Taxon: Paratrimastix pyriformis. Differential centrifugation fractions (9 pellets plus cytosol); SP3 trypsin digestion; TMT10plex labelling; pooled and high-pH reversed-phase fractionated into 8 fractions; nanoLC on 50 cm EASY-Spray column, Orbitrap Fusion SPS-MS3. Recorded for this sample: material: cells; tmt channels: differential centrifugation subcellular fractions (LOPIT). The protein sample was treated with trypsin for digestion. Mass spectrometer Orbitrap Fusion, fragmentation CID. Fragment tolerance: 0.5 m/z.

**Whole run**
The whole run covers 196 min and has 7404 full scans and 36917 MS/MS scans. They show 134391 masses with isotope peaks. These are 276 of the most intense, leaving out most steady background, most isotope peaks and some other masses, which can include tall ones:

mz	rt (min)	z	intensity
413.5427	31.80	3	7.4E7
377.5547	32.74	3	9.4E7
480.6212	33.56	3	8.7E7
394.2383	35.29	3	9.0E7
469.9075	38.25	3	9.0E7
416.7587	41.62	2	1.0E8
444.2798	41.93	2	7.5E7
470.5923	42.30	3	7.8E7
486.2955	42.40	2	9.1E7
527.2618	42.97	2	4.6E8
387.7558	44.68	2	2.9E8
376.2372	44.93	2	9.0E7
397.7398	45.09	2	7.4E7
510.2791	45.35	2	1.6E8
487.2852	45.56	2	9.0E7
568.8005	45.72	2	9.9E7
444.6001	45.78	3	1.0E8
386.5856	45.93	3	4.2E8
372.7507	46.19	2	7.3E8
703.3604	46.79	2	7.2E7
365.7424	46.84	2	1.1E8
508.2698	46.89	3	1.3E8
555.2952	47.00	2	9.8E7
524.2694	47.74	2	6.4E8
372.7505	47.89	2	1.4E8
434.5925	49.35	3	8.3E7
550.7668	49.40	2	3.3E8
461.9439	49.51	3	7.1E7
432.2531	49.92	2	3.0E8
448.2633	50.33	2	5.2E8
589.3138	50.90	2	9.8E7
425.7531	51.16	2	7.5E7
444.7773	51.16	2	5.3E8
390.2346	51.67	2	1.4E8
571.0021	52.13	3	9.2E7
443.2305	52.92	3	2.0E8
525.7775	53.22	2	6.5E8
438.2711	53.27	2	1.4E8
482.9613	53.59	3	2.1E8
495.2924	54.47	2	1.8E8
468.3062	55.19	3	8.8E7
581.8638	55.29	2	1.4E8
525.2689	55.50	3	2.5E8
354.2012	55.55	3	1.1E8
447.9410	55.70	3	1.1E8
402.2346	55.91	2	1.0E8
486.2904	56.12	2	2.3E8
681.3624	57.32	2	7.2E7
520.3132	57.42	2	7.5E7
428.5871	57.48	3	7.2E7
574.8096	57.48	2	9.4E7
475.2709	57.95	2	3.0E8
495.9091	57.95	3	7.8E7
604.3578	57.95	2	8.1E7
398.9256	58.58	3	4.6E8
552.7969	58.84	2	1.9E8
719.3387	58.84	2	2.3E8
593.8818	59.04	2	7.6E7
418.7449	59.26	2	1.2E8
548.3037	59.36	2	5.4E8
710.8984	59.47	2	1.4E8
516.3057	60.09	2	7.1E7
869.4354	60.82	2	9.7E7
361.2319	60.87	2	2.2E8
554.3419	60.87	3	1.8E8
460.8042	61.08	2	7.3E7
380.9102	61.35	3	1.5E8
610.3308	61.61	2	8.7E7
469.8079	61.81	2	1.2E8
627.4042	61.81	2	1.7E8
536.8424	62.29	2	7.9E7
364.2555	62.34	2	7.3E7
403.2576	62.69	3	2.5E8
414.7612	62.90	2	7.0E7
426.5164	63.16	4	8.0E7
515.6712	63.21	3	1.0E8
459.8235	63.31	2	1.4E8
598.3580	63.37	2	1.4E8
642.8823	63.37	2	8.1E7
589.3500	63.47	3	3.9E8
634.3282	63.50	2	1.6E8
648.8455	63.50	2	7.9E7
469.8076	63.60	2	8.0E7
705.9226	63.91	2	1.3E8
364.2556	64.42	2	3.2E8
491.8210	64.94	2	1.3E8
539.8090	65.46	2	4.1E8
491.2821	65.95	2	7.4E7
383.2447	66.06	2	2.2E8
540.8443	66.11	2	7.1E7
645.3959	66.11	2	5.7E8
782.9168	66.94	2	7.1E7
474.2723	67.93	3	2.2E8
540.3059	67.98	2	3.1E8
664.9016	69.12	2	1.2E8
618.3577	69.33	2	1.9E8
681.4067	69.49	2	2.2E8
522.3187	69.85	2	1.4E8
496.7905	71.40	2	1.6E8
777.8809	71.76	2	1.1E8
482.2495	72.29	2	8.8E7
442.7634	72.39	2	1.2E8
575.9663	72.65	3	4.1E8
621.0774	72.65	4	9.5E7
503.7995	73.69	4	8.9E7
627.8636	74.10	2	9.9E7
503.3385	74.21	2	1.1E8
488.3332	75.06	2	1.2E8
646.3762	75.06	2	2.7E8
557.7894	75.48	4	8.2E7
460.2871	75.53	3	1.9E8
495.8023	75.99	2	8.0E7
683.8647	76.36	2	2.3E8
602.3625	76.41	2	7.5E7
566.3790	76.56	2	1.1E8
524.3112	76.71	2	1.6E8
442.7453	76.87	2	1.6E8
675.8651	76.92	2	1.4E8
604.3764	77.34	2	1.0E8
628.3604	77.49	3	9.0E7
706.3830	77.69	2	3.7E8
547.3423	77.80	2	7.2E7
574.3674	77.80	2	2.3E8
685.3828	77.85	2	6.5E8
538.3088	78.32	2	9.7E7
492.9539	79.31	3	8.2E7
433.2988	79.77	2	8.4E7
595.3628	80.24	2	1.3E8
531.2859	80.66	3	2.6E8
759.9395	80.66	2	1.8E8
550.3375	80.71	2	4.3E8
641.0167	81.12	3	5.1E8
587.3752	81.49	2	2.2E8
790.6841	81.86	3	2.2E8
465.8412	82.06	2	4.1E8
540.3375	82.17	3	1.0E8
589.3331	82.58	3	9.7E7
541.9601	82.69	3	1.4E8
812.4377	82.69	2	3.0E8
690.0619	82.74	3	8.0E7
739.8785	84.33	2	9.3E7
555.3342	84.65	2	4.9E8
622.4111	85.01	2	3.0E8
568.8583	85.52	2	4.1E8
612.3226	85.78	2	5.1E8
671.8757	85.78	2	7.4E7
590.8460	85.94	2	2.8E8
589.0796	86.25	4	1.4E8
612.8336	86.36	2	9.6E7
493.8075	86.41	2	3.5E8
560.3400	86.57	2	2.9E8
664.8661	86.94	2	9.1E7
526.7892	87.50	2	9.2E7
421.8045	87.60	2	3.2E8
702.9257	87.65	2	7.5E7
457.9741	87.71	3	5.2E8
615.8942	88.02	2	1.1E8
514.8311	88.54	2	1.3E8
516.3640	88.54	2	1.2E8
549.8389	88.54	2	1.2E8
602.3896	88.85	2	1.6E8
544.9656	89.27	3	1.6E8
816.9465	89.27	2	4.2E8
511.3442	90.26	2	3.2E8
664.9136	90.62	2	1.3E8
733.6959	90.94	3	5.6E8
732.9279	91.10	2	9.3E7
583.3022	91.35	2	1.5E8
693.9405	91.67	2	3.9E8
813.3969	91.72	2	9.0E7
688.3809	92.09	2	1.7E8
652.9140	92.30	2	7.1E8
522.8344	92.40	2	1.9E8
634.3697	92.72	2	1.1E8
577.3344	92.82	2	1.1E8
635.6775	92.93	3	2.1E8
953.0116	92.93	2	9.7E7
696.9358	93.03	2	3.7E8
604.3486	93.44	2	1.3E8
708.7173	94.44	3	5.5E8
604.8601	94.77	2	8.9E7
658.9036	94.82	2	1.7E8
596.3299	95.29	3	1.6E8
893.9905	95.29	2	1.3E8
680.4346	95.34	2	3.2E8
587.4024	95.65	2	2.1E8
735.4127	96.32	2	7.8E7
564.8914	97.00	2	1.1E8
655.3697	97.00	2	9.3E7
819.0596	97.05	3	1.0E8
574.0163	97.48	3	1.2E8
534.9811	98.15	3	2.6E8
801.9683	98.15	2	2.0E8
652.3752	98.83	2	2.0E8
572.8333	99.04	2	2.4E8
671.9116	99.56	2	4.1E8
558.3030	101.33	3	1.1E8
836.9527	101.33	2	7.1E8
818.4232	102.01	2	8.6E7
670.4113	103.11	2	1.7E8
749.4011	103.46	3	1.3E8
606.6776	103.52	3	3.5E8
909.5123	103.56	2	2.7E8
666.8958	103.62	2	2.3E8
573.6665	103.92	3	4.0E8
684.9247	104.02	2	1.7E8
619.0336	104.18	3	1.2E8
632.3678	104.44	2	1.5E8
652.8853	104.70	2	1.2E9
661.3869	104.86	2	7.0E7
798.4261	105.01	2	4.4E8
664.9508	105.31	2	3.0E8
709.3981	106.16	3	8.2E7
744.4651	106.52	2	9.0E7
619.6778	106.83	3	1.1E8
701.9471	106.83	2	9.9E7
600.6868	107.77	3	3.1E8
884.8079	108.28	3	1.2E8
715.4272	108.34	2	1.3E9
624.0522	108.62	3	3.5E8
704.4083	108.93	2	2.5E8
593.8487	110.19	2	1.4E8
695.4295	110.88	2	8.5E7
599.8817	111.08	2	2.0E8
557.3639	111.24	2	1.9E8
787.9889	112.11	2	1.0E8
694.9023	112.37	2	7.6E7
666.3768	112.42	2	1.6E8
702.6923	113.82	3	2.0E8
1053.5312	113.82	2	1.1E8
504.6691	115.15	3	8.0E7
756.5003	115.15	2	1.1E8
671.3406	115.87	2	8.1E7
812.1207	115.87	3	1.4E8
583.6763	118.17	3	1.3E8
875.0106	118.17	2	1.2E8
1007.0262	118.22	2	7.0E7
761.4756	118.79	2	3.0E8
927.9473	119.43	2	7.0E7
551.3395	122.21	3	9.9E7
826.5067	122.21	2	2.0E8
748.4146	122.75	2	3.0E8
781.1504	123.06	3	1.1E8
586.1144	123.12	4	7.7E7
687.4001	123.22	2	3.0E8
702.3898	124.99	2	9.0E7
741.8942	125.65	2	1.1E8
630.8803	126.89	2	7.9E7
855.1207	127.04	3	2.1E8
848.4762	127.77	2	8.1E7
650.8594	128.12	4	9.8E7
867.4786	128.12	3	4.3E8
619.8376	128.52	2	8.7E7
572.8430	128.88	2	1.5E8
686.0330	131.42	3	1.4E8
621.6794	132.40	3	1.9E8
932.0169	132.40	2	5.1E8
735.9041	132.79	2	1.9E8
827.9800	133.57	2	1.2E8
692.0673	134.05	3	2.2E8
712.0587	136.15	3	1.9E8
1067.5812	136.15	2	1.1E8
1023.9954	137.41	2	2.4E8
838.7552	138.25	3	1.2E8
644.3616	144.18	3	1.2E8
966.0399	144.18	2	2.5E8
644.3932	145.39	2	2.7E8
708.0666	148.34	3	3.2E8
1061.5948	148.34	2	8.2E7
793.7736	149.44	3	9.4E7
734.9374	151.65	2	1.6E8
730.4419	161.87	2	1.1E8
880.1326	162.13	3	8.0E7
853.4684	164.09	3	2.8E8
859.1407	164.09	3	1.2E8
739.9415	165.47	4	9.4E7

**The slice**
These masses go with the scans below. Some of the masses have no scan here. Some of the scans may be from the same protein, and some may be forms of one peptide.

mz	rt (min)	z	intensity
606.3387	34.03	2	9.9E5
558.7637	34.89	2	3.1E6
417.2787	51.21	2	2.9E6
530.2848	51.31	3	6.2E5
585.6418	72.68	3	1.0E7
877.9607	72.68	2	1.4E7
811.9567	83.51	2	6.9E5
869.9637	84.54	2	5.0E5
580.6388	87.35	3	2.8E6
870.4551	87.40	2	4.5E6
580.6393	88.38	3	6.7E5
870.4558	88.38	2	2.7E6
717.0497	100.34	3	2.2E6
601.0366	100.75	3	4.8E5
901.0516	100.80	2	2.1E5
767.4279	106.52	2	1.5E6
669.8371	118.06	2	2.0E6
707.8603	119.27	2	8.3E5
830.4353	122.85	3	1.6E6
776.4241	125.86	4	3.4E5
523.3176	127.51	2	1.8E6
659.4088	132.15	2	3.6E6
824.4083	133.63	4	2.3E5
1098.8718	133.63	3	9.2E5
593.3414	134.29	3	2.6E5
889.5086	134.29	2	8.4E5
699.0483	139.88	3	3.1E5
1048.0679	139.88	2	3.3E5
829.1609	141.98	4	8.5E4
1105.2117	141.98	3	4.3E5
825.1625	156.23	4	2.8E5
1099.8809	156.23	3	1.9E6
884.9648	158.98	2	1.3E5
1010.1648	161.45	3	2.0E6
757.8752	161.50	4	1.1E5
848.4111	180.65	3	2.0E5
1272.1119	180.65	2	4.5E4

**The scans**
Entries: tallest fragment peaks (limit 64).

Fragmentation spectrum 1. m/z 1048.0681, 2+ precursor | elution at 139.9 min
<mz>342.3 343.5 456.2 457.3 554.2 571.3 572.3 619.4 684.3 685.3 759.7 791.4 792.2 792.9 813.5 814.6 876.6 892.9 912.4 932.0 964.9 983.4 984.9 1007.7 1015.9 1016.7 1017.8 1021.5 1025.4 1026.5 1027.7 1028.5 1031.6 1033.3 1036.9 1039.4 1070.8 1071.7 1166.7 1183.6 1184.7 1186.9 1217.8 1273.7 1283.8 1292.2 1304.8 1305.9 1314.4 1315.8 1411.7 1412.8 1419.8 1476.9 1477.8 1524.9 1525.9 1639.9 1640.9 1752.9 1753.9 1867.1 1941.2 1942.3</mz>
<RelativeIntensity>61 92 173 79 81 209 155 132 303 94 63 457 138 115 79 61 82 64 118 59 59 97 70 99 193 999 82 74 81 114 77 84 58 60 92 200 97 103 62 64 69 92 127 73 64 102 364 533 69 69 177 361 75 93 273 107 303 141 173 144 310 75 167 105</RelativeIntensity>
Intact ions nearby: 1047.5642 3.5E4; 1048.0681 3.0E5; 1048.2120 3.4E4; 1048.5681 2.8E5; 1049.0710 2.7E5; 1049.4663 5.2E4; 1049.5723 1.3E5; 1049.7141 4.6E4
Peak assignments: 343.5 [b1] | 456.2 [b2] | 554.2 [y5-NH3] | 571.3 [y5] | 619.4 [b3] | 684.3 [y6] | 685.3 [y6 M+1] | 791.4 [b5] | 792.2 [b5 M+1] | 813.5 [y7] | 912.4 [y8] | 983.4 [y9] | 1007.7 [b7-H2O] | 1025.4 [b7] | 1039.4 [p-H2O^2] | 1070.8 [y10] | 1183.6 [b9] | 1217.8 [y11] | 1304.8 [y12] | 1411.7 [b11] | 1419.8 [y13] | 1476.9 [y14] | 1524.9 [b12] | 1639.9 [y15] | 1640.9 [y15 M+1] | 1752.9 [y16]
Interpretation: [+229.1629]-ILYGDSFSAVEIPEAVR
Conf.: 0.99
From: Beta-alanine synthase (PAPYR_7641, A0ABQ8UCJ0)

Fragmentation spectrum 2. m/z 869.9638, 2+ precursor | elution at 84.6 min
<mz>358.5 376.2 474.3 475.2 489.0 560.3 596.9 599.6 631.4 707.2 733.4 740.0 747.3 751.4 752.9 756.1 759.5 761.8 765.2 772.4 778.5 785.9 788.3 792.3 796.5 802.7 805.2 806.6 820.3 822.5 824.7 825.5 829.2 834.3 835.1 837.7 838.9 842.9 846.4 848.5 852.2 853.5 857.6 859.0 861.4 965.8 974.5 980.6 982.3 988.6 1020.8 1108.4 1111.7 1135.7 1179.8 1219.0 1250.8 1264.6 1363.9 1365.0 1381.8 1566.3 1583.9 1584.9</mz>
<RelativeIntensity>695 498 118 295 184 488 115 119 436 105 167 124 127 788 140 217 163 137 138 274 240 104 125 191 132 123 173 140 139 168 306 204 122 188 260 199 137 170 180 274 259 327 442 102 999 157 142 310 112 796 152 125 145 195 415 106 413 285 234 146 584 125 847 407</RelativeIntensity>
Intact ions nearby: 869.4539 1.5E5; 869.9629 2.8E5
Peak assignments: 358.5 [b1 or y1-H2O] | 376.2 [y1] | 475.2 [y2] | 560.3 [b3] | 631.4 [b4] | 733.4 [y4-H2O] | 751.4 [y4] | 759.5 [b5] | 848.5 [y5-H2O] | 861.4 [p-H2O^2] | 980.6 [y6] | 988.6 [b7] | 1108.4 [y7] | 1135.7 [b8] | 1179.8 [y8] | 1250.8 [y9] | 1264.6 [b9] | 1363.9 [b10 or y10-H2O] | 1381.8 [y10]
Interpretation: [+229.1629]-QMAAQNDFEVK[+229.1629]
Conf.: 0.99
From: Beta-alanine synthase (PAPYR_7641, A0ABQ8UCJ0)

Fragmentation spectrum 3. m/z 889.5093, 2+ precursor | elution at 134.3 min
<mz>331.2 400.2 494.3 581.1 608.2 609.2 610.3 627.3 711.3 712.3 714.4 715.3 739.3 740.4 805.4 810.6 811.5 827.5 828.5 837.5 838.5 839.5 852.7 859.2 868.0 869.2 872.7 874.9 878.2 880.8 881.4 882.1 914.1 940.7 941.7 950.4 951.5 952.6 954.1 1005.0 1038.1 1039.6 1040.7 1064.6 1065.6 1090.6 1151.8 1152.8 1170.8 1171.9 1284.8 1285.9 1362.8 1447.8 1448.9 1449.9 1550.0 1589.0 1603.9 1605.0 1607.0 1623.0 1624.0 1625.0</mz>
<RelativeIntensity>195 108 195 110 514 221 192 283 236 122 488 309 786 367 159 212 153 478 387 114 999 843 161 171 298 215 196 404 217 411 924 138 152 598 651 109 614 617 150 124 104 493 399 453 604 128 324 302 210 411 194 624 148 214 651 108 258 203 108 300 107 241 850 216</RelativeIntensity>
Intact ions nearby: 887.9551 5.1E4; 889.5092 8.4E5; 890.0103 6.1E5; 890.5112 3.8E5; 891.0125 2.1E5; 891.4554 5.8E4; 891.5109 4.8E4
Peak assignments: 331.2 [b1] | 400.2 [y3-NH3] | 494.3 [b2] | 608.2 [b3] | 609.2 [b3 M+1] | 627.3 [y5] | 711.3 [a4] | 714.4 [y6] | 739.3 [b4] | 740.4 [b4 M+1] | 827.5 [y7] | 838.5 [b5] | 880.8 [p-H2O^2] | 940.7 [y8] | 951.5 [b6] | 1039.6 [y9] | 1040.7 [y9 M+1] | 1064.6 [b7] | 1151.8 [b8] | 1170.8 [y10] | 1284.8 [y11] | 1447.8 [y12] | 1603.9 [b12]
Interpretation: [+229.1629]-TYNMVIISPILER
Conf.: 0.99
From: Beta-alanine synthase (PAPYR_7641, A0ABQ8UCJ0)

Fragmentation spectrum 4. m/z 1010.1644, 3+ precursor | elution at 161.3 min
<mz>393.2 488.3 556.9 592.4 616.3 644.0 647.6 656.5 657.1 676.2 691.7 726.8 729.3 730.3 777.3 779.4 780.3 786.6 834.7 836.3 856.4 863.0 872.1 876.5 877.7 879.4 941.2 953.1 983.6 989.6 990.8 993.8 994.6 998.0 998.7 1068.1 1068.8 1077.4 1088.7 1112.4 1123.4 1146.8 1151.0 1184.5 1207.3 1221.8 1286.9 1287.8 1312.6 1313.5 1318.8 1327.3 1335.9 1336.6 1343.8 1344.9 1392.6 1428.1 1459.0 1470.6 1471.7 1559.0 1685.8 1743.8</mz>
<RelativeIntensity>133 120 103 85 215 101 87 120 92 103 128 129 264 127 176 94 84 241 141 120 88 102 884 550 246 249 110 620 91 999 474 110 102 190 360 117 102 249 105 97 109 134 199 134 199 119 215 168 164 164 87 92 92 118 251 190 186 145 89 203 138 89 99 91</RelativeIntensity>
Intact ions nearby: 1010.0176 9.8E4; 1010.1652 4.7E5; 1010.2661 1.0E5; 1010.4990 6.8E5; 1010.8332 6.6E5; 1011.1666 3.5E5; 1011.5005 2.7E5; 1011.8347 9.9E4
Peak assignments: 393.2 [b1] | 488.3 [y4] | 616.3 [y5] | 644.0 [y11^2] | 729.3 [y6 or y13^2] | 863.0 [b13-H2O^2] | 872.1 [b13^2] | 876.5 [y7] | 877.7 [y7 M+1] | 989.6 [y8] | 1068.1 [b17-H2O^2] | 1088.7 [y9] | 1112.4 [b6] | 1151.0 [b18^2] | 1207.3 [b19^2] | 1286.9 [y11] | 1287.8 [y11 M+1] | 1312.6 [b8] | 1313.5 [b8 M+1] | 1318.8 [y23^2] | 1335.9 [b21^2] | 1343.8 [y12] | 1344.9 [y12 M+1] | 1470.6 [b10] | 1471.7 [b10 M+1] | 1559.0 [y14] | 1685.8 [b12]
Interpretation: [+229.1629]-YPWC[+57.0215]EM[+15.9949]AESATNGPTVLFLQELAR
Conf.: 0.99
From: Beta-alanine synthase (PAPYR_7641, A0ABQ8UCJ0)

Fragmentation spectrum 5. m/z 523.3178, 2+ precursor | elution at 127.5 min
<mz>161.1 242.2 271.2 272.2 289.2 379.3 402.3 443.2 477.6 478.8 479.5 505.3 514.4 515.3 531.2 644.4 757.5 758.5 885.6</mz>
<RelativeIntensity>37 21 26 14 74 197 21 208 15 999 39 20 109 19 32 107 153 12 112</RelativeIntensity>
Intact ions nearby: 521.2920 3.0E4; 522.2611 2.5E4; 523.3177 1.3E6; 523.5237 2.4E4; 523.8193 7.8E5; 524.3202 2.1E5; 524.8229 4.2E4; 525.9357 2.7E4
Peak assignments: 161.1 [y2] | 271.2 [y3-H2O] | 289.2 [y3] | 402.3 [y4] | 514.4 [p-H2O^2] | 531.2 [b3] | 644.4 [b4] | 757.5 [b5] | 758.5 [b5 M+1] | 885.6 [b6]
Interpretation: [+229.1629]-MAVLIQAA
Conf.: 0.99
From: Beta-alanine synthase (PAPYR_7641, A0ABQ8UCJ0)

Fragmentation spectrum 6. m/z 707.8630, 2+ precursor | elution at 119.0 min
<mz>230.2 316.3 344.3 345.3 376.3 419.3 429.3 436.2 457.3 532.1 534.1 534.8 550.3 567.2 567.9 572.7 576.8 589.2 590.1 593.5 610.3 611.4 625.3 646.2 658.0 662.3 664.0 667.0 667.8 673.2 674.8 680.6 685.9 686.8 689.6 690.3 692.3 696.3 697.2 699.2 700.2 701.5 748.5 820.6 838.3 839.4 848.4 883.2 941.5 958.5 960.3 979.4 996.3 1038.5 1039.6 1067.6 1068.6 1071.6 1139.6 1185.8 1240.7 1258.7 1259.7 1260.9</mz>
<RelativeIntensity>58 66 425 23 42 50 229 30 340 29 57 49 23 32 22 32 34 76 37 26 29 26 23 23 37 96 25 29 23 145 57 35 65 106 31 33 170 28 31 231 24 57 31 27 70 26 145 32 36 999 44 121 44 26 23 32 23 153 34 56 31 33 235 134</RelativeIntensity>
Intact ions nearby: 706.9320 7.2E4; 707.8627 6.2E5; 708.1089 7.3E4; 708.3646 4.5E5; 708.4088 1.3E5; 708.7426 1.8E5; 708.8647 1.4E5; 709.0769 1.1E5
Peak assignments: 316.3 [a1] | 344.3 [b1] | 419.3 [y3-NH3] | 429.3 [a2] | 436.2 [y3] | 457.3 [b2] | 550.3 [y4-NH3] | 567.2 [y4] | 696.3 [y5-H2O] | 697.2 [y5-NH3] | 699.2 [p-H2O^2] | 701.5 [b4] | 820.6 [a5] | 848.4 [b5] | 941.5 [y7-NH3] | 958.5 [y7] | 979.4 [b6] | 1071.6 [y8] | 1139.6 [b7] | 1240.7 [b8]
Interpretation: [+229.1629]-NIPFFMC[+57.0215]TR
Conf.: 0.99
From: Beta-alanine synthase (PAPYR_7641, A0ABQ8UCJ0)

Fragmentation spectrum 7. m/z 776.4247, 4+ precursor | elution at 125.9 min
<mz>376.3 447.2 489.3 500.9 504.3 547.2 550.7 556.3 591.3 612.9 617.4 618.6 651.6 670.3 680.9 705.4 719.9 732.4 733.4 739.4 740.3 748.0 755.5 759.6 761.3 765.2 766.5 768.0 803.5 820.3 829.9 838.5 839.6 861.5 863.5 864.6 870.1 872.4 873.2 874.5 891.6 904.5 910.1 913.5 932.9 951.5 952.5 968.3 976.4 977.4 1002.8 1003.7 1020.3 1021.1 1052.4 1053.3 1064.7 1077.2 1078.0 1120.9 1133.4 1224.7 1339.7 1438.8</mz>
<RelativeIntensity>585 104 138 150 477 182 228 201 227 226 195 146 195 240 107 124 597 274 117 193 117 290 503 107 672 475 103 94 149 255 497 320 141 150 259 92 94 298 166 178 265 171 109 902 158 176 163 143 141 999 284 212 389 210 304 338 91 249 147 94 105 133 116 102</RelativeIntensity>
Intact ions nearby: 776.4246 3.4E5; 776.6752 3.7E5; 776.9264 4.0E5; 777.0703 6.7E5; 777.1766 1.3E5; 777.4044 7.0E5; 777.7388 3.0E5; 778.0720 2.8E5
Compared with scan 3, the neutral mass is about 1324.67 Da heavier. Recurring here: that scan's b4, b5, b6 and b7.
Peak assignments: 376.3 [y1] | 489.3 [y2] | 500.9 [y6^2] | 591.3 [b3-NH3] | 617.4 [y3] | 651.6 [y14^3] | 732.4 [y4] | 733.4 [y4 M+1] | 739.4 [b4] | 740.3 [b4 M+1] | 820.3 [b5-H2O] | 838.5 [b5] | 839.6 [b5 M+1] | 863.5 [y5] | 864.6 [y5 M+1] | 910.1 [b21^3] | 951.5 [b6] | 976.4 [y14^2] | 1002.8 [b15^2] | 1020.3 [y15^2] | 1052.4 [b16^2] | 1064.7 [b7] | 1120.9 [b17^2] | 1133.4 [y17^2]
Interpretation: [+229.1629]-TYNMVIISPILERDEVHMN[+0.9840]QIK[+229.1629]
Conf.: 0.70
Close rivals: [+229.1629]-TYNMVIISPILERDEVHMNQ[+0.9840]IK[+229.1629], 0.30
Too few site-determining ions to place the modification firmly.
From: Beta-alanine synthase (PAPYR_7641, A0ABQ8UCJ0)

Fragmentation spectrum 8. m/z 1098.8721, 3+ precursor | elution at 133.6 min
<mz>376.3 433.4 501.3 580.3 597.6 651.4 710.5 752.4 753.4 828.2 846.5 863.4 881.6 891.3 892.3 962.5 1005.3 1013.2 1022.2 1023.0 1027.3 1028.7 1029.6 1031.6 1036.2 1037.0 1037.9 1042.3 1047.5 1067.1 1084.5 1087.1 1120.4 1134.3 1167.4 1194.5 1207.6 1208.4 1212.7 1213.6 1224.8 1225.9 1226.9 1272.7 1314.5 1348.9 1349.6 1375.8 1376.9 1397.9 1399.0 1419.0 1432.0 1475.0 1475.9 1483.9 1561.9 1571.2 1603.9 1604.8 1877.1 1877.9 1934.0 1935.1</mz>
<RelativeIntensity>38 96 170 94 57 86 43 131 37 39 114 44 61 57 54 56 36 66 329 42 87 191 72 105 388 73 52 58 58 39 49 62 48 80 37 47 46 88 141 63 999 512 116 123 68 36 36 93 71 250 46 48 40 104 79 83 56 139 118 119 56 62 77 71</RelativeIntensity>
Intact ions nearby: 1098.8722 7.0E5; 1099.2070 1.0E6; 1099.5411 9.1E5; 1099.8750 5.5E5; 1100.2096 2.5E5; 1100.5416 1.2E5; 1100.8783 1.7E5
Peak assignments: 376.3 [y1] | 433.4 [y2] | 501.3 [b3] | 580.3 [y3] | 651.4 [y4] | 752.4 [y5] | 753.4 [y5 M+1] | 846.5 [y14^2] | 881.6 [y6] | 962.5 [b7] | 1027.3 [b17-H2O^2] | 1028.7 [y7] | 1029.6 [y7 M+1] | 1031.6 [b8-H2O] | 1036.2 [b17^2] | 1042.3 [y17^2] | 1084.5 [b18^2] | 1134.3 [b19^2] | 1167.4 [y19^2] | 1207.6 [b20^2] | 1212.7 [b9] | 1213.6 [b9 M+1] | 1224.8 [y9] | 1225.9 [y9 M+1] | 1375.8 [b10] | 1376.9 [b10 M+1] | 1397.9 [y23^2] | 1419.0 [y11] | 1432.0 [b24^2] | 1475.0 [y25-H2O^2 or b11] | 1483.9 [y25^2] | 1603.9 [b12] | 1604.8 [b12 M+1] | 1934.0 [b16] | 1935.1 [b16 M+1]
Interpretation: [+229.1629]-VGDFNEASYYVEGTDGHPVFETAFGK[+229.1629]
Conf.: 0.99
From: Beta-alanine synthase (PAPYR_7641, A0ABQ8UCJ0)

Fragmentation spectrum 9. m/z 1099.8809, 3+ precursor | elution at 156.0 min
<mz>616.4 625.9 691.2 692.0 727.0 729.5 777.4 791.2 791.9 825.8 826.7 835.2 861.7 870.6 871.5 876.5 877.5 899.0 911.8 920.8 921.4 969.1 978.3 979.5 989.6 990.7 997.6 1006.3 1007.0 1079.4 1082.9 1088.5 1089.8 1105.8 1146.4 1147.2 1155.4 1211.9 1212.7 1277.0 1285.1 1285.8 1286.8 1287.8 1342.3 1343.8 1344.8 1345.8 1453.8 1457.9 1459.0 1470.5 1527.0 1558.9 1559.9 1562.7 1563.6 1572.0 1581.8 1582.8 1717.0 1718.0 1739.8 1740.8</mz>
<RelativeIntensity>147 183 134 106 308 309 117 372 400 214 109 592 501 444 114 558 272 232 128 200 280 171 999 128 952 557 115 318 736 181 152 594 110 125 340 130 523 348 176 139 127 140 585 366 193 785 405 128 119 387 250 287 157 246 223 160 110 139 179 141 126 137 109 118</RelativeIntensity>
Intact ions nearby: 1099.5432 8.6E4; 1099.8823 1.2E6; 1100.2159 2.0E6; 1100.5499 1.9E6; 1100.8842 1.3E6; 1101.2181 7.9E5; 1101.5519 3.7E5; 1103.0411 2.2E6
Relative to scan 4, this peptide measures about 269.15 Da heavier. Shared peaks include that scan's y5, y7, y8, y11, y12 and y14. Moved by the same mass, divided by the ion's charge: scan 4's b8 to 1581.8 (b10 here), b10 to 1739.8 (b12 here), b13^2 to 1006.3 (b15^2 here), b18^2 to 1285.1 (b20^2 here).
Peak assignments: 616.4 [y5] | 625.9 [b7^2] | 727.0 [b9^2] | 729.5 [y6] | 835.2 [b11^2] | 870.6 [b12^2] | 876.5 [y7] | 877.5 [y7 M+1] | 969.1 [b14-H2O^2] | 978.3 [b14^2] | 989.6 [y8] | 990.7 [y8 M+1] | 997.6 [b15-H2O^2] | 1006.3 [b15^2] | 1088.5 [y9 or y20^2] | 1105.8 [b17^2] | 1155.4 [b18^2] | 1211.9 [b19^2] | 1285.1 [b20^2] | 1286.8 [y11] | 1287.8 [y11 M+1] | 1343.8 [y12] | 1344.8 [y12 M+1] | 1457.9 [y13] | 1459.0 [y13 M+1] | 1470.5 [y25^2 or b23^2] | 1527.0 [b24^2] | 1558.9 [y14] | 1559.9 [y14 M+1] | 1562.7 [b25^2] | 1581.8 [b10] | 1582.8 [b10 M+1] | 1717.0 [y16] | 1718.0 [y16 M+1] | 1739.8 [b12] | 1740.8 [b12 M+1]
Interpretation: [+229.1629]-ERYPWC[+57.0215]EMAESATNGPTVLFLQELAR
Conf.: 0.99
From: Beta-alanine synthase (PAPYR_7641, A0ABQ8UCJ0)

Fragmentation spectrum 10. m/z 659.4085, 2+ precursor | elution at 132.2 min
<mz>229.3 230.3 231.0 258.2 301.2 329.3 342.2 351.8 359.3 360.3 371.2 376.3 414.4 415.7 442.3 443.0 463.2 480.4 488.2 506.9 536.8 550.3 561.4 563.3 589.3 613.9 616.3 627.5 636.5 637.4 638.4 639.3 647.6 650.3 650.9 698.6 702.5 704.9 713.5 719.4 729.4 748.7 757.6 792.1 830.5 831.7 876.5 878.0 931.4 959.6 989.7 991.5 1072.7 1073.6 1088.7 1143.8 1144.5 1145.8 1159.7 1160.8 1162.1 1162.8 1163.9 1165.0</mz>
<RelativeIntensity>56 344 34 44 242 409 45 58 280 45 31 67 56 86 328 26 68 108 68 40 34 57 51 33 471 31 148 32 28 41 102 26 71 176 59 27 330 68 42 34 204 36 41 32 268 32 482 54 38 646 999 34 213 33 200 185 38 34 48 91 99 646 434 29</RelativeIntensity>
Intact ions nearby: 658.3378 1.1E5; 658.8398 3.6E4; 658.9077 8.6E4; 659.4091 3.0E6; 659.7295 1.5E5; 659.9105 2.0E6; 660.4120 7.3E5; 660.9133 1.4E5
Compared with scan 9, the neutral mass is about 1979.82 Da lighter. The peaks in common include scan 9's y5, y6, y7 and y8.
Peak assignments: 301.2 [a1] | 329.3 [b1] | 342.2 [y3-NH3] | 359.3 [y3] | 360.3 [y3 M+1] | 414.4 [a2] | 442.3 [b2] | 561.4 [a3] | 589.3 [b3] | 616.3 [y5] | 650.3 [p-H2O^2] | 702.5 [b4] | 729.4 [y6] | 830.5 [b5] | 876.5 [y7] | 959.6 [b6] | 989.7 [y8] | 1072.7 [b7] | 1073.6 [b7 M+1] | 1143.8 [b8]
Interpretation: [+229.1629]-VLFLQELAR
Conf.: 0.99
From: Beta-alanine synthase (PAPYR_7641, A0ABQ8UCJ0)

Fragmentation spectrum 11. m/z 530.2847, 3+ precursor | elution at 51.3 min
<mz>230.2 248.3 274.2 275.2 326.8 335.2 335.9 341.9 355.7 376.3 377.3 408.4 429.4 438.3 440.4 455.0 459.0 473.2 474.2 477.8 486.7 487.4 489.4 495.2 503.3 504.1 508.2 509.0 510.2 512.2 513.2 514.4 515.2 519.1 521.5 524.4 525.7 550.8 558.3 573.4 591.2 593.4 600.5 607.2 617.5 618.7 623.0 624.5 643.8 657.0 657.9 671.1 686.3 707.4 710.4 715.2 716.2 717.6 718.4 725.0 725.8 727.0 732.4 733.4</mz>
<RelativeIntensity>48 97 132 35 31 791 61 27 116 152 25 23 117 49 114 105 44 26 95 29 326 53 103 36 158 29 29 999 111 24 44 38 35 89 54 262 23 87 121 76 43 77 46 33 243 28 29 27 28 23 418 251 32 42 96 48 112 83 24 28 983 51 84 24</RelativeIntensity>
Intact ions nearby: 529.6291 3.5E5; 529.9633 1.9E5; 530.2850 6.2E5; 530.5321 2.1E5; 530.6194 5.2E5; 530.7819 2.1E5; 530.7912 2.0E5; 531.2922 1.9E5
Peak assignments: 355.7 [b4^2] | 376.3 [y1] | 377.3 [y1 M+1] | 429.4 [b5^2] | 440.4 [y5^2] | 474.2 [b2] | 486.7 [b6^2] | 489.4 [y2] | 509.0 [y6^2] | 524.4 [p-H2O^3] | 550.8 [b7^2] | 558.3 [y7^2] | 573.4 [b3] | 617.5 [y3] | 710.4 [b4] | 732.4 [y4] | 733.4 [y4 M+1]
Interpretation: [+229.1629]-DEVHM[+15.9949]N[+0.9840]QIK[+229.1629]
Conf.: 0.98
From: Beta-alanine synthase (PAPYR_7641, A0ABQ8UCJ0)

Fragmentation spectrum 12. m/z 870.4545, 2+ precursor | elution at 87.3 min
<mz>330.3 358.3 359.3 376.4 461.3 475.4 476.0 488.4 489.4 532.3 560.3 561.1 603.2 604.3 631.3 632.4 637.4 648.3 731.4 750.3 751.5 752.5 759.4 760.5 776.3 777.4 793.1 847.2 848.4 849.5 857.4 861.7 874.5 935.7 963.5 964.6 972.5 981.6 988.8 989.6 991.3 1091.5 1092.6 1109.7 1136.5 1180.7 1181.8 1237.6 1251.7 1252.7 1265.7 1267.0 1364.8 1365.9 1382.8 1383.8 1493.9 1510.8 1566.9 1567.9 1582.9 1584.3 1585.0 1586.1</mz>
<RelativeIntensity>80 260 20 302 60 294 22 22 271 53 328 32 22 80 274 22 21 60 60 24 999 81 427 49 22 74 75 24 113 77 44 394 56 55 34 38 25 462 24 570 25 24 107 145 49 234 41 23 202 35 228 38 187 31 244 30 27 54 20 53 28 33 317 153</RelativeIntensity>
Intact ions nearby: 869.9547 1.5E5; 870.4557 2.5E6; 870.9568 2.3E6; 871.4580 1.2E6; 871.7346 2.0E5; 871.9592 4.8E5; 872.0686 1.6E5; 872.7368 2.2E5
Against scan 2, the neutral mass is about 0.98 Da heavier. Recurring here: that scan's b3, b4, b5, y1, y2 and y4.
Peak assignments: 330.3 [a1] | 358.3 [b1] | 376.4 [y1] | 461.3 [a2] | 475.4 [y2] | 489.4 [b2] | 532.3 [a3] | 560.3 [b3] | 561.1 [b3 M+1] | 631.3 [b4] | 632.4 [b4 M+1] | 751.5 [y4] | 752.5 [y4 M+1] | 759.4 [b5] | 760.5 [b5 M+1] | 857.4 [b6-NH3] | 861.7 [p-H2O^2] | 874.5 [b6] | 964.6 [y6-NH3] | 972.5 [b7-NH3] | 981.6 [y6] | 989.6 [b7] | 1092.6 [y7-NH3] | 1109.7 [y7] | 1136.5 [b8] | 1180.7 [y8] | 1181.8 [y8 M+1] | 1237.6 [a9] | 1251.7 [y9] | 1252.7 [y9 M+1] | 1265.7 [b9] | 1364.8 [b10] | 1365.9 [b10 M+1] | 1382.8 [y10] | 1383.8 [y10 M+1]
Interpretation: [+229.1629]-QMAAQN[+0.9840]DFEVK[+229.1629]
Conf.: 0.95
From: Beta-alanine synthase (PAPYR_7641, A0ABQ8UCJ0)

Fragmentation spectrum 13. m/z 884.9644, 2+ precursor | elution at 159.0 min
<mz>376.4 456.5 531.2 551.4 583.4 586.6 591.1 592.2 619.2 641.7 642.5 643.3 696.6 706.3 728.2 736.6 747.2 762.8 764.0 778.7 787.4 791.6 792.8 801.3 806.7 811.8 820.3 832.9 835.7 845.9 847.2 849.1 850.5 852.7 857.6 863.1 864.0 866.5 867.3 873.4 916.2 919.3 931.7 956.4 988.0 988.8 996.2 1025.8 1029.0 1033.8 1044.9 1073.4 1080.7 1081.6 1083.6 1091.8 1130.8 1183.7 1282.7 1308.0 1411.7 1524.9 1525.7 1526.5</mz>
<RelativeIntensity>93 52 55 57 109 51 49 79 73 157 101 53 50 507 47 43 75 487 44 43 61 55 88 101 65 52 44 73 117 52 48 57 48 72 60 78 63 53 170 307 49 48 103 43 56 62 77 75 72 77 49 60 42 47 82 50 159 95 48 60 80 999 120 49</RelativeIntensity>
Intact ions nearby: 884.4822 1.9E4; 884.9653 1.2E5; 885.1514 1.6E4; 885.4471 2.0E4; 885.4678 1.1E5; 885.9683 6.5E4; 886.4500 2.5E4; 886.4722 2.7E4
Against scan 1, the neutral mass is about 326.21 Da lighter. The peaks in common include scan 1's b2, b5, b9, b11 and b12.
Peak assignments: 456.5 [b2] | 791.6 [b5] | 850.5 [a6] | 873.4 [y8-H2O] | 1183.7 [b9] | 1282.7 [b10] | 1411.7 [b11] | 1524.9 [b12]
Interpretation: [+229.1629]-ILYGDSFSAVEIPE
Conf.: 0.99
From: Beta-alanine synthase (PAPYR_7641, A0ABQ8UCJ0)

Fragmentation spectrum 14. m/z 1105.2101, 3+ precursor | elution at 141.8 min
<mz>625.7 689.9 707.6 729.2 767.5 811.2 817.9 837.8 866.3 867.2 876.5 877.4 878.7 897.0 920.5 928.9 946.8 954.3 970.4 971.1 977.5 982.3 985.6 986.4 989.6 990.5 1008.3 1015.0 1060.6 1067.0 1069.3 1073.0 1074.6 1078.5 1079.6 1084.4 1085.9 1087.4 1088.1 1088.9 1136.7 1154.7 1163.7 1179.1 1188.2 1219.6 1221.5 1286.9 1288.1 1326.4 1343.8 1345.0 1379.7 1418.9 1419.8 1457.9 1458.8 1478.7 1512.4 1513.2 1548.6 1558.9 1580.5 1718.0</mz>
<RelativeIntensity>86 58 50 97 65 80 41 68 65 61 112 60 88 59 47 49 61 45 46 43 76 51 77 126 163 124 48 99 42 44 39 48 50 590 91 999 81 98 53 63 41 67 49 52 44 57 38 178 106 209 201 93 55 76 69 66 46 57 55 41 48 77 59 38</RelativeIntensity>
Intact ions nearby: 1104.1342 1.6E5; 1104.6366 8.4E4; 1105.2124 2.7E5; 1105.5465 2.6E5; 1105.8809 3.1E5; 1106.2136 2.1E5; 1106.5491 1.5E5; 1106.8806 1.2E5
Relative to scan 9, this peptide measures about 15.99 Da heavier. Shared peaks include that scan's b7^2, y7, y8, y11, y12, y13 and y14. Shifted by that mass, divided by the ion's charge: that scan's b12^2 to 878.7, b14^2 to 986.4, b19^2 to 1219.6.
Peak assignments: 625.7 [b7^2] | 876.5 [y7] | 877.4 [y7 M+1] | 878.7 [b12^2] | 928.9 [b13^2] | 986.4 [b14^2] | 989.6 [y8] | 990.5 [y8 M+1] | 1219.6 [b19^2] | 1286.9 [y11] | 1288.1 [y11 M+1] | 1343.8 [y12] | 1345.0 [y12 M+1] | 1379.7 [b8-H2O] | 1457.9 [y13] | 1458.8 [y13 M+1] | 1558.9 [y14]
Interpretation: [+229.1629]-ERYPWC[+57.0215]EM[+15.9949]AESATNGPTVLFLQELAR
Conf.: 0.90
From: Beta-alanine synthase (PAPYR_7641, A0ABQ8UCJ0)

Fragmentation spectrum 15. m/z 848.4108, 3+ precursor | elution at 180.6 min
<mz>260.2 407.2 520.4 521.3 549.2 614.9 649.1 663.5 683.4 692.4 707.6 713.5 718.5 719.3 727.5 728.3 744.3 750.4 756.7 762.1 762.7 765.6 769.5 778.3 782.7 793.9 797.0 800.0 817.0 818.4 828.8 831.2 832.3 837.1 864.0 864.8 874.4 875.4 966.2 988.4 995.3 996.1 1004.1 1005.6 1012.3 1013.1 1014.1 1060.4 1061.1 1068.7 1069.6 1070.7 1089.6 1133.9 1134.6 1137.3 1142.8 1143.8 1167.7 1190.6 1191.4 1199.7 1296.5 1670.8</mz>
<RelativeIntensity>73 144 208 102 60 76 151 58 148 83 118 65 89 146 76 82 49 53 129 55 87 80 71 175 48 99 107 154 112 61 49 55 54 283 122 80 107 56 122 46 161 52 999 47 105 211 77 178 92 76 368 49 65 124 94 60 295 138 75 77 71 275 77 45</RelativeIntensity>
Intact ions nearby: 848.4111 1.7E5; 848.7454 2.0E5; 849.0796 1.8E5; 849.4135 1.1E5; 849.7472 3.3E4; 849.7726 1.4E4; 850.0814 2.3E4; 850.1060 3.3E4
Peak assignments: 260.2 [y2] | 407.2 [y3] | 520.4 [y4] | 692.4 [b9^2] | 728.3 [b10^2] | 769.5 [b11-H2O^2] | 778.3 [b11^2] | 818.4 [b4-H2O] | 864.0 [b13^2] | 874.4 [y8] | 875.4 [y8 M+1] | 988.4 [y9] | 1012.3 [b16^2] | 1089.6 [y10] | 1142.8 [b18^2] | 1167.7 [b7] | 1296.5 [b8]
Interpretation: [+229.1629]-YPWC[+57.0215]EMAESATNGPTVLFLQ
Conf.: 0.90
From: Beta-alanine synthase (PAPYR_7641, A0ABQ8UCJ0)

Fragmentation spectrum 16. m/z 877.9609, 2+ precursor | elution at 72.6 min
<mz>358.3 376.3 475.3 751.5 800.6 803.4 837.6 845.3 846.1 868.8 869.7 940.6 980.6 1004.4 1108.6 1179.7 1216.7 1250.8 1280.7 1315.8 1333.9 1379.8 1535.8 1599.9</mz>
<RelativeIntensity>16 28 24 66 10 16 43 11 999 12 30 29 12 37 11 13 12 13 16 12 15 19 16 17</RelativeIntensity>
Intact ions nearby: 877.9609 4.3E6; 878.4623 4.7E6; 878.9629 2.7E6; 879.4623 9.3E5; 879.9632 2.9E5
Relative to scan 2, this peptide measures about 15.99 Da heavier. The peaks in common include scan 2's y1, y2 and y4. Shifted by that mass: scan 2's b7 to 1004.4, b9 to 1280.7.
Peak assignments: 376.3 [y1] | 475.3 [y2] | 751.5 [y4] | 1004.4 [b7] | 1280.7 [b9]
Interpretation: [+229.1629]-QM[+15.9949]AAQNDFEVK[+229.1629]
Conf.: 0.99
From: Beta-alanine synthase (PAPYR_7641, A0ABQ8UCJ0)

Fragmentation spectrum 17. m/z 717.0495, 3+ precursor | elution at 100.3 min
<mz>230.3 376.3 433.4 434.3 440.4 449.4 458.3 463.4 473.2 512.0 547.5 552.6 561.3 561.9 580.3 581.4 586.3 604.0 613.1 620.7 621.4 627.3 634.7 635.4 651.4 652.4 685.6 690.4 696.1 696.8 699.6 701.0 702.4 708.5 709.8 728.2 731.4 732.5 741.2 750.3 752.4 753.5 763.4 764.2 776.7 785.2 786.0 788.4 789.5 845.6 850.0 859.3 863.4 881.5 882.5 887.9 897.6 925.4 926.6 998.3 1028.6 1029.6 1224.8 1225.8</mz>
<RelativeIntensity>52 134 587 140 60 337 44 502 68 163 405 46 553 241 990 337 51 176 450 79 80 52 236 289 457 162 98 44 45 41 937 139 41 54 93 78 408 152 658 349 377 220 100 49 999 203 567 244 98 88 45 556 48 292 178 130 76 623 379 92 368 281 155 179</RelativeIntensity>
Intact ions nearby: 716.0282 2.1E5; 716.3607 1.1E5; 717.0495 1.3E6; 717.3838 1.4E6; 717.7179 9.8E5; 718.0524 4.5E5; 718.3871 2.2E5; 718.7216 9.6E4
Compared with scan 8, this peptide measures about 1145.47 Da lighter. Shared peaks include scan 8's y1, y2, y3, y4, y5, y6, y7 and y9. Shifted by that mass, divided by the ion's charge: that scan's b12 to 458.3 (b2 here), b16 to 788.4 (b6 here), b17^2 to 463.4 (b7^2 here), b19^2 to 561.3 (b9^2 here), b20^2 to 634.7 (b10^2 here).
Peak assignments: 376.3 [y1] | 433.4 [y2] | 434.3 [y2 M+1] | 440.4 [b2-H2O] | 458.3 [b2] | 463.4 [b7^2] | 512.0 [b8^2 or y12^3] | 561.3 [b9^2] | 580.3 [y3] | 581.4 [y3 M+1] | 604.0 [y9-H2O^2] | 613.1 [y9^2] | 634.7 [b10^2] | 651.4 [y4] | 652.4 [y4 M+1] | 690.4 [b11-H2O^2] | 699.6 [b11^2] | 701.0 [y11-H2O^2] | 709.8 [y11^2] | 731.4 [b5] | 732.5 [b5 M+1] | 750.3 [b12^2] | 752.4 [y5] | 753.5 [y5 M+1] | 785.2 [b13^2] | 788.4 [b6] | 789.5 [b6 M+1] | 850.0 [b14-H2O^2] | 859.3 [b14^2] | 863.4 [y6-H2O] | 881.5 [y6] | 882.5 [y6 M+1] | 887.9 [b15^2] | 925.4 [b7] | 926.6 [b7 M+1] | 1028.6 [y7] | 1029.6 [y7 M+1] | 1224.8 [y9]
Interpretation: [+229.1629]-VEGTDGHPVFETAFGK[+229.1629]
Conf.: 0.99
From: Beta-alanine synthase (PAPYR_7641, A0ABQ8UCJ0)

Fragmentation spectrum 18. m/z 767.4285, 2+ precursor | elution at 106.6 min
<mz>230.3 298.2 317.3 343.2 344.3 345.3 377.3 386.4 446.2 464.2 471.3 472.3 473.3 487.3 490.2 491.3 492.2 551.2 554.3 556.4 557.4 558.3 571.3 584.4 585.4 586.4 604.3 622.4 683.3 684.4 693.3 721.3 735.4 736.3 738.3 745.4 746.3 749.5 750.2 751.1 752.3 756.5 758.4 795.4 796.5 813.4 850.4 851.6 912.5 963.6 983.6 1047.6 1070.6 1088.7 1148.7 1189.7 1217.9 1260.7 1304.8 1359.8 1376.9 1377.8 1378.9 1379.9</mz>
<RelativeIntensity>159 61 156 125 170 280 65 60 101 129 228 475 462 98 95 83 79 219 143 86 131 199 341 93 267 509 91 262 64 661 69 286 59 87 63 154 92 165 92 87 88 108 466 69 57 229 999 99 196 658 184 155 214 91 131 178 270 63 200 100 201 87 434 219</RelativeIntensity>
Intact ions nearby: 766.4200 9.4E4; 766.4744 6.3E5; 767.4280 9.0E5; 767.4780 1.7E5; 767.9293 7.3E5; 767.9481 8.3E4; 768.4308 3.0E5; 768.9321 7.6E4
Compared with scan 1, this peptide measures about 561.28 Da lighter. Recurring here: scan 1's y5, y6, y7, y8, y9 and y10. Shifted by that mass: scan 1's b7 to 464.2 (b2 here), b9 to 622.4 (b4 here), b11 to 850.4 (b6 here), b12 to 963.6 (b7 here).
Peak assignments: 317.3 [b1] | 345.3 [y3] | 446.2 [b2-H2O] | 464.2 [b2] | 551.2 [b3] | 554.3 [y5-NH3] | 571.3 [y5] | 604.3 [b4-H2O] | 622.4 [b4] | 684.4 [y6] | 693.3 [a5] | 721.3 [b5] | 758.4 [p-H2O^2] | 795.4 [y7-H2O] | 813.4 [y7] | 850.4 [b6] | 851.6 [b6 M+1] | 912.5 [y8] | 963.6 [b7] | 983.6 [y9] | 1070.6 [y10] | 1189.7 [b9] | 1260.7 [b10] | 1359.8 [b11]
Interpretation: [+229.1629]-SFSAVEIPEAVR
Conf.: 0.99
From: Beta-alanine synthase (PAPYR_7641, A0ABQ8UCJ0)

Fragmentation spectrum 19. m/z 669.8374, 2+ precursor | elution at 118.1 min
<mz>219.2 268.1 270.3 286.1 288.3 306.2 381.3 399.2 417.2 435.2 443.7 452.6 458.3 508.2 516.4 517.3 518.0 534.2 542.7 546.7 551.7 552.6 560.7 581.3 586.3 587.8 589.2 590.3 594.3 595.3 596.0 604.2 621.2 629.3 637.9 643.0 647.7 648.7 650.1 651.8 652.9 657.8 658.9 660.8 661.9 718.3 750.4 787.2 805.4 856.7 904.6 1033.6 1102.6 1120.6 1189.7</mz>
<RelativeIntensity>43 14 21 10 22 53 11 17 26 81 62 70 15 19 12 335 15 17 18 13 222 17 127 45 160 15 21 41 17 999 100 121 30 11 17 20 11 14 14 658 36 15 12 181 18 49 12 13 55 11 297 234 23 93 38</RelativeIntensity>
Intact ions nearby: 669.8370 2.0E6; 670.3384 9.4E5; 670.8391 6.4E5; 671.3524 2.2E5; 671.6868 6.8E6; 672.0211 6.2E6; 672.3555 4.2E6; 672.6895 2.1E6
Peak assignments: 219.2 [y2] | 288.3 [y3-H2O] | 306.2 [y3] | 417.2 [y4-H2O] | 435.2 [y4] | 589.2 [b3] | 621.2 [y6] | 660.8 [p-H2O^2] | 718.3 [b4] | 805.4 [b5] | 904.6 [b6] | 1033.6 [b7] | 1102.6 [b8-H2O] | 1120.6 [b8] | 1189.7 [b9-H2O]
Interpretation: [+229.1629]-VEMESVESSL
Conf.: 0.99
From: Beta-alanine synthase (PAPYR_7641, A0ABQ8UCJ0)

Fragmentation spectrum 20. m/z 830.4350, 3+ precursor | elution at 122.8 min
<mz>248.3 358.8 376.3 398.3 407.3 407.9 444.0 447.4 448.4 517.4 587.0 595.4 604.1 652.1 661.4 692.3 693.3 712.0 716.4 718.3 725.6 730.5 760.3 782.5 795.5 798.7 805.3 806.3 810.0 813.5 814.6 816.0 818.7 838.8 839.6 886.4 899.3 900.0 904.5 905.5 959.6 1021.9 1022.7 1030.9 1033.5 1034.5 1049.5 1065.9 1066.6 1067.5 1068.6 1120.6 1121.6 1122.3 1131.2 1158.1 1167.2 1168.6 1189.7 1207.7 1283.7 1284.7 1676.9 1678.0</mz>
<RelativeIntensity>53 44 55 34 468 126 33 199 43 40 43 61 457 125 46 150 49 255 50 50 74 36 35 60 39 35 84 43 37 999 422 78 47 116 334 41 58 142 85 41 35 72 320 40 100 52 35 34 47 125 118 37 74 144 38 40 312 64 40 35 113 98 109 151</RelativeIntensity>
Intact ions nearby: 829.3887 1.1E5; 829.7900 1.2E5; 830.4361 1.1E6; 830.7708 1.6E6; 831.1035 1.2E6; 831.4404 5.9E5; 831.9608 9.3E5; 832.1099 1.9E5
Against scan 19, this peptide measures about 1150.62 Da heavier. The peaks in common include scan 19's b4, b5, b6, b7 and b8.
Peak assignments: 358.8 [y4^2] | 376.3 [y1] | 407.3 [y5^2] | 595.4 [b9-H2O^2] | 604.1 [b9^2] | 652.1 [b10-H2O^2] | 716.4 [y4] | 718.3 [b4] | 725.6 [b11^2] | 782.5 [b12^2] | 795.5 [y5-H2O] | 805.3 [b5] | 806.3 [b5 M+1] | 813.5 [y5] | 814.6 [y5 M+1] | 838.8 [b13^2] | 904.5 [b6] | 905.5 [b6 M+1] | 1033.5 [b7] | 1034.5 [b7 M+1] | 1120.6 [b8] | 1189.7 [b9-H2O] | 1207.7 [b9] | 1676.9 [b13]
Interpretation: [+229.1629]-VEMESVESSLENLPPQDK[+229.1629]
Conf.: 0.99
From: Beta-alanine synthase (PAPYR_7641, A0ABQ8UCJ0)

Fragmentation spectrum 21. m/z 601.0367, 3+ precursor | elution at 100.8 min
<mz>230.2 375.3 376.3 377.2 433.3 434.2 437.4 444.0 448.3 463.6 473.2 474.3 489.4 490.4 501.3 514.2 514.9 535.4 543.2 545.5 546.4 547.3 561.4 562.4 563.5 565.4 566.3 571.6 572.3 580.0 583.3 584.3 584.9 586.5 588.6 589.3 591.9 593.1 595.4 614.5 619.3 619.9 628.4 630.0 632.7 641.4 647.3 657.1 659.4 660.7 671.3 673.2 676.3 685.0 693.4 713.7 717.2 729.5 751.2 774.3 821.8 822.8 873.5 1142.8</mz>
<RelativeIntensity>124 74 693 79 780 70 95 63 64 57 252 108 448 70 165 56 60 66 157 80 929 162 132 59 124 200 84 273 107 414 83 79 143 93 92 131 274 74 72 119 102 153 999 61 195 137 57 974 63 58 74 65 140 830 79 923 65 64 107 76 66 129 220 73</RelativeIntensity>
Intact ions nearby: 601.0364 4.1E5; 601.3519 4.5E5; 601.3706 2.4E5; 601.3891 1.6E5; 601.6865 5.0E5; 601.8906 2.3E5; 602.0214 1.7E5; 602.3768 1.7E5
Peak assignments: 376.3 [y1] | 377.2 [y1 M+1] | 433.3 [y2] | 434.2 [y2 M+1] | 501.3 [b3 or y8^2] | 514.9 [b8^2] | 543.2 [b9^2] | 546.4 [y3] | 547.3 [y3 M+1] | 572.3 [b10^2] | 628.4 [b11^2] | 641.4 [y4-H2O] | 659.4 [y4] | 685.0 [b12^2] | 713.7 [b13^2] | 1142.8 [b10]
Interpretation: [+229.1629]-TAVVISNNGGIIGK[+229.1629]
Conf.: 0.99
From: Beta-alanine synthase (PAPYR_7641, A0ABQ8UCJ0)

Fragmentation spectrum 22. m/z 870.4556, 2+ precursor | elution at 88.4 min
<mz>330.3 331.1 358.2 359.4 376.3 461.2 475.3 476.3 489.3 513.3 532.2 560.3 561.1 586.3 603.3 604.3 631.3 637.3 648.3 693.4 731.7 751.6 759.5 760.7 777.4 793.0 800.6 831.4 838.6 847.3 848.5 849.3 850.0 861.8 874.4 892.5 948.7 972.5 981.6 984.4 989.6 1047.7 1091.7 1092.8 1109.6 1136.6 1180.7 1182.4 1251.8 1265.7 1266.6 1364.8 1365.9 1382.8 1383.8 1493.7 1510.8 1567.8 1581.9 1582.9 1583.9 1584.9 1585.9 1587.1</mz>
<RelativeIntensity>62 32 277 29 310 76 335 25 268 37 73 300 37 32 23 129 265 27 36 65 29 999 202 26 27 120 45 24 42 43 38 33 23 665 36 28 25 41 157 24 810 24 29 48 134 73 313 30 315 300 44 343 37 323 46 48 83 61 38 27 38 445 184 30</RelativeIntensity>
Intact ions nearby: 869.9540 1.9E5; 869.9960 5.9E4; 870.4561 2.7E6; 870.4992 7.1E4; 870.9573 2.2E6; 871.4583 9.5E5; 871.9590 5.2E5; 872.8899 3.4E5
Same precursor as scan 12. Recurring here: scan 12's y1, y2, y4, y6, y7, y8, y9 and y10.
Peak assignments: 330.3 [a1] | 358.2 [b1] | 376.3 [y1] | 461.2 [a2] | 475.3 [y2] | 476.3 [y2 M+1] | 489.3 [b2] | 560.3 [b3] | 561.1 [b3 M+1] | 586.3 [y3-H2O] | 603.3 [a4] | 604.3 [y3] | 631.3 [b4] | 751.6 [y4] | 759.5 [b5] | 760.7 [b5 M+1] | 861.8 [p-H2O^2] | 874.4 [b6] | 972.5 [b7-NH3] | 981.6 [y6] | 989.6 [b7] | 1091.7 [y7-H2O] | 1109.6 [y7] | 1136.6 [b8] | 1180.7 [y8] | 1251.8 [y9] | 1265.7 [b9] | 1266.6 [b9 M+1] | 1364.8 [b10] | 1365.9 [b10 M+1] | 1382.8 [y10] | 1383.8 [y10 M+1]
Interpretation: [+229.1629]-QMAAQN[+0.9840]DFEVK[+229.1629]
Conf.: 0.98
From: Beta-alanine synthase (PAPYR_7641, A0ABQ8UCJ0)

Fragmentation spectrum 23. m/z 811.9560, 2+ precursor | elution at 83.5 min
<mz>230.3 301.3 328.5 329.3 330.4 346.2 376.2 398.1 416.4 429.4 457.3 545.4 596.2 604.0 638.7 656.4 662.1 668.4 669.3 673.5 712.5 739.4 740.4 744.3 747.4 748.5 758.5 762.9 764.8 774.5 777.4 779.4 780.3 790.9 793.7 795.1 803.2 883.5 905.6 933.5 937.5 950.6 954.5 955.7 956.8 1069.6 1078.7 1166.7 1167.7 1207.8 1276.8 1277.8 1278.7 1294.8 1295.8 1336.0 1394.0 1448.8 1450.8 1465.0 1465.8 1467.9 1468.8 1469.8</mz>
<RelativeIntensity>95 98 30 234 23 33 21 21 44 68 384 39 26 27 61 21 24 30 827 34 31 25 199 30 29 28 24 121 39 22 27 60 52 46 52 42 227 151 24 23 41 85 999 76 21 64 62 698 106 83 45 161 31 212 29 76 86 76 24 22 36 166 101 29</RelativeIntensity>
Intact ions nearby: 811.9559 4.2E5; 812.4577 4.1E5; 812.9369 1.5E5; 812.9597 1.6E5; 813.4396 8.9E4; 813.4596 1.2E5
Peak assignments: 301.3 [a1] | 329.3 [b1] | 416.4 [y3] | 429.4 [a2] | 457.3 [b2] | 545.4 [y4] | 656.4 [y5-NH3] | 669.3 [b4] | 673.5 [y5] | 712.5 [a5] | 740.4 [b5] | 803.2 [p-H2O^2] | 883.5 [y7] | 933.5 [b7-NH3] | 937.5 [y8-NH3] | 950.6 [b7] | 954.5 [y8] | 955.7 [y8 M+1] | 1069.6 [y9] | 1078.7 [b8] | 1166.7 [y10] | 1167.7 [y10 M+1] | 1207.8 [b9] | 1276.8 [y11-H2O] | 1277.8 [y11-NH3] | 1278.7 [y11-NH3 M+1] | 1294.8 [y11] | 1295.8 [y11 M+1] | 1448.8 [b11]
Interpretation: [+229.1629]-VQPDAPIQEQLR
Conf.: 0.99
From: Beta-alanine synthase (PAPYR_7641, A0ABQ8UCJ0)

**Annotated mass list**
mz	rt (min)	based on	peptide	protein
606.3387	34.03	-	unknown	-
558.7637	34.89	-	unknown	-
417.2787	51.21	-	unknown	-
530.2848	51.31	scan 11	[+229.1629]-DEVHM[+15.9949]N[+0.9840]QIK[+229.1629]	Beta-alanine synthase (A0ABQ8UCJ0)
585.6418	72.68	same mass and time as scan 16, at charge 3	[+229.1629]-QM[+15.9949]AAQNDFEVK[+229.1629]	Beta-alanine synthase (A0ABQ8UCJ0)
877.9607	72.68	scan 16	[+229.1629]-QM[+15.9949]AAQNDFEVK[+229.1629]	Beta-alanine synthase (A0ABQ8UCJ0)
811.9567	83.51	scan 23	[+229.1629]-VQPDAPIQEQLR	Beta-alanine synthase (A0ABQ8UCJ0)
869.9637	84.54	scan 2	[+229.1629]-QMAAQNDFEVK[+229.1629]	Beta-alanine synthase (A0ABQ8UCJ0)
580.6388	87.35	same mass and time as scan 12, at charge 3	[+229.1629]-QMAAQN[+0.9840]DFEVK[+229.1629]	Beta-alanine synthase (A0ABQ8UCJ0)
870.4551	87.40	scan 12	[+229.1629]-QMAAQN[+0.9840]DFEVK[+229.1629]	Beta-alanine synthase (A0ABQ8UCJ0)
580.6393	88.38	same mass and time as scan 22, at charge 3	[+229.1629]-QMAAQN[+0.9840]DFEVK[+229.1629]	Beta-alanine synthase (A0ABQ8UCJ0)
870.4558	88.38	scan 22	[+229.1629]-QMAAQN[+0.9840]DFEVK[+229.1629]	Beta-alanine synthase (A0ABQ8UCJ0)
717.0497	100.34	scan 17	[+229.1629]-VEGTDGHPVFETAFGK[+229.1629]	Beta-alanine synthase (A0ABQ8UCJ0)
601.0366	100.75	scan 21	[+229.1629]-TAVVISNNGGIIGK[+229.1629]	Beta-alanine synthase (A0ABQ8UCJ0)
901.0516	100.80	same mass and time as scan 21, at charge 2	[+229.1629]-TAVVISNNGGIIGK[+229.1629]	Beta-alanine synthase (A0ABQ8UCJ0)
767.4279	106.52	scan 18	[+229.1629]-SFSAVEIPEAVR	Beta-alanine synthase (A0ABQ8UCJ0)
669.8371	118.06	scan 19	[+229.1629]-VEMESVESSL	Beta-alanine synthase (A0ABQ8UCJ0)
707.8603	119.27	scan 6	[+229.1629]-NIPFFMC[+57.0215]TR	Beta-alanine synthase (A0ABQ8UCJ0)
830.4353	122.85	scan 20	[+229.1629]-VEMESVESSLENLPPQDK[+229.1629]	Beta-alanine synthase (A0ABQ8UCJ0)
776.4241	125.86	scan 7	[+229.1629]-TYNMVIISPILERDEVHMN[+0.9840]QIK[+229.1629] (site uncertain)	Beta-alanine synthase (A0ABQ8UCJ0)
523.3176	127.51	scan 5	[+229.1629]-MAVLIQAA	Beta-alanine synthase (A0ABQ8UCJ0)
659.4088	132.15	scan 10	[+229.1629]-VLFLQELAR	Beta-alanine synthase (A0ABQ8UCJ0)
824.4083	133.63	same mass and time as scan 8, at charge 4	[+229.1629]-VGDFNEASYYVEGTDGHPVFETAFGK[+229.1629]	Beta-alanine synthase (A0ABQ8UCJ0)
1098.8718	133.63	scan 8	[+229.1629]-VGDFNEASYYVEGTDGHPVFETAFGK[+229.1629]	Beta-alanine synthase (A0ABQ8UCJ0)
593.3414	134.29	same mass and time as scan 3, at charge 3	[+229.1629]-TYNMVIISPILER	Beta-alanine synthase (A0ABQ8UCJ0)
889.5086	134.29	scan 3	[+229.1629]-TYNMVIISPILER	Beta-alanine synthase (A0ABQ8UCJ0)
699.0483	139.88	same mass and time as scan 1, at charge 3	[+229.1629]-ILYGDSFSAVEIPEAVR	Beta-alanine synthase (A0ABQ8UCJ0)
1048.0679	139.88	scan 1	[+229.1629]-ILYGDSFSAVEIPEAVR	Beta-alanine synthase (A0ABQ8UCJ0)
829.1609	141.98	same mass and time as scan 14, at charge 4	[+229.1629]-ERYPWC[+57.0215]EM[+15.9949]AESATNGPTVLFLQELAR	Beta-alanine synthase (A0ABQ8UCJ0)
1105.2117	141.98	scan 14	[+229.1629]-ERYPWC[+57.0215]EM[+15.9949]AESATNGPTVLFLQELAR	Beta-alanine synthase (A0ABQ8UCJ0)
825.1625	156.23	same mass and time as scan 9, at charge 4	[+229.1629]-ERYPWC[+57.0215]EMAESATNGPTVLFLQELAR	Beta-alanine synthase (A0ABQ8UCJ0)
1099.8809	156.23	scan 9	[+229.1629]-ERYPWC[+57.0215]EMAESATNGPTVLFLQELAR	Beta-alanine synthase (A0ABQ8UCJ0)
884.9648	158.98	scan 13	[+229.1629]-ILYGDSFSAVEIPE	Beta-alanine synthase (A0ABQ8UCJ0)
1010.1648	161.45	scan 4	[+229.1629]-YPWC[+57.0215]EM[+15.9949]AESATNGPTVLFLQELAR	Beta-alanine synthase (A0ABQ8UCJ0)
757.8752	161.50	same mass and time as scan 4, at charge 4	[+229.1629]-YPWC[+57.0215]EM[+15.9949]AESATNGPTVLFLQELAR	Beta-alanine synthase (A0ABQ8UCJ0)
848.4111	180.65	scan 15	[+229.1629]-YPWC[+57.0215]EMAESATNGPTVLFLQ	Beta-alanine synthase (A0ABQ8UCJ0)
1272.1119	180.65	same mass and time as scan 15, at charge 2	[+229.1629]-YPWC[+57.0215]EMAESATNGPTVLFLQ	Beta-alanine synthase (A0ABQ8UCJ0)

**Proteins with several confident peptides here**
- Scans 1, 2, 3, 4, 5, 6, 7, 8, 9, 10, 11, 12, 13, 14, 15, 16, 17, 18, 19, 20, 21, 22 and 23: 19 peptides of Beta-alanine synthase (PAPYR_7641, A0ABQ8UCJ0). These scans cover residues 7-24, 30-57, 86-97, 103-110, 125-181, 183-196 and 205-230 of its 410 residues.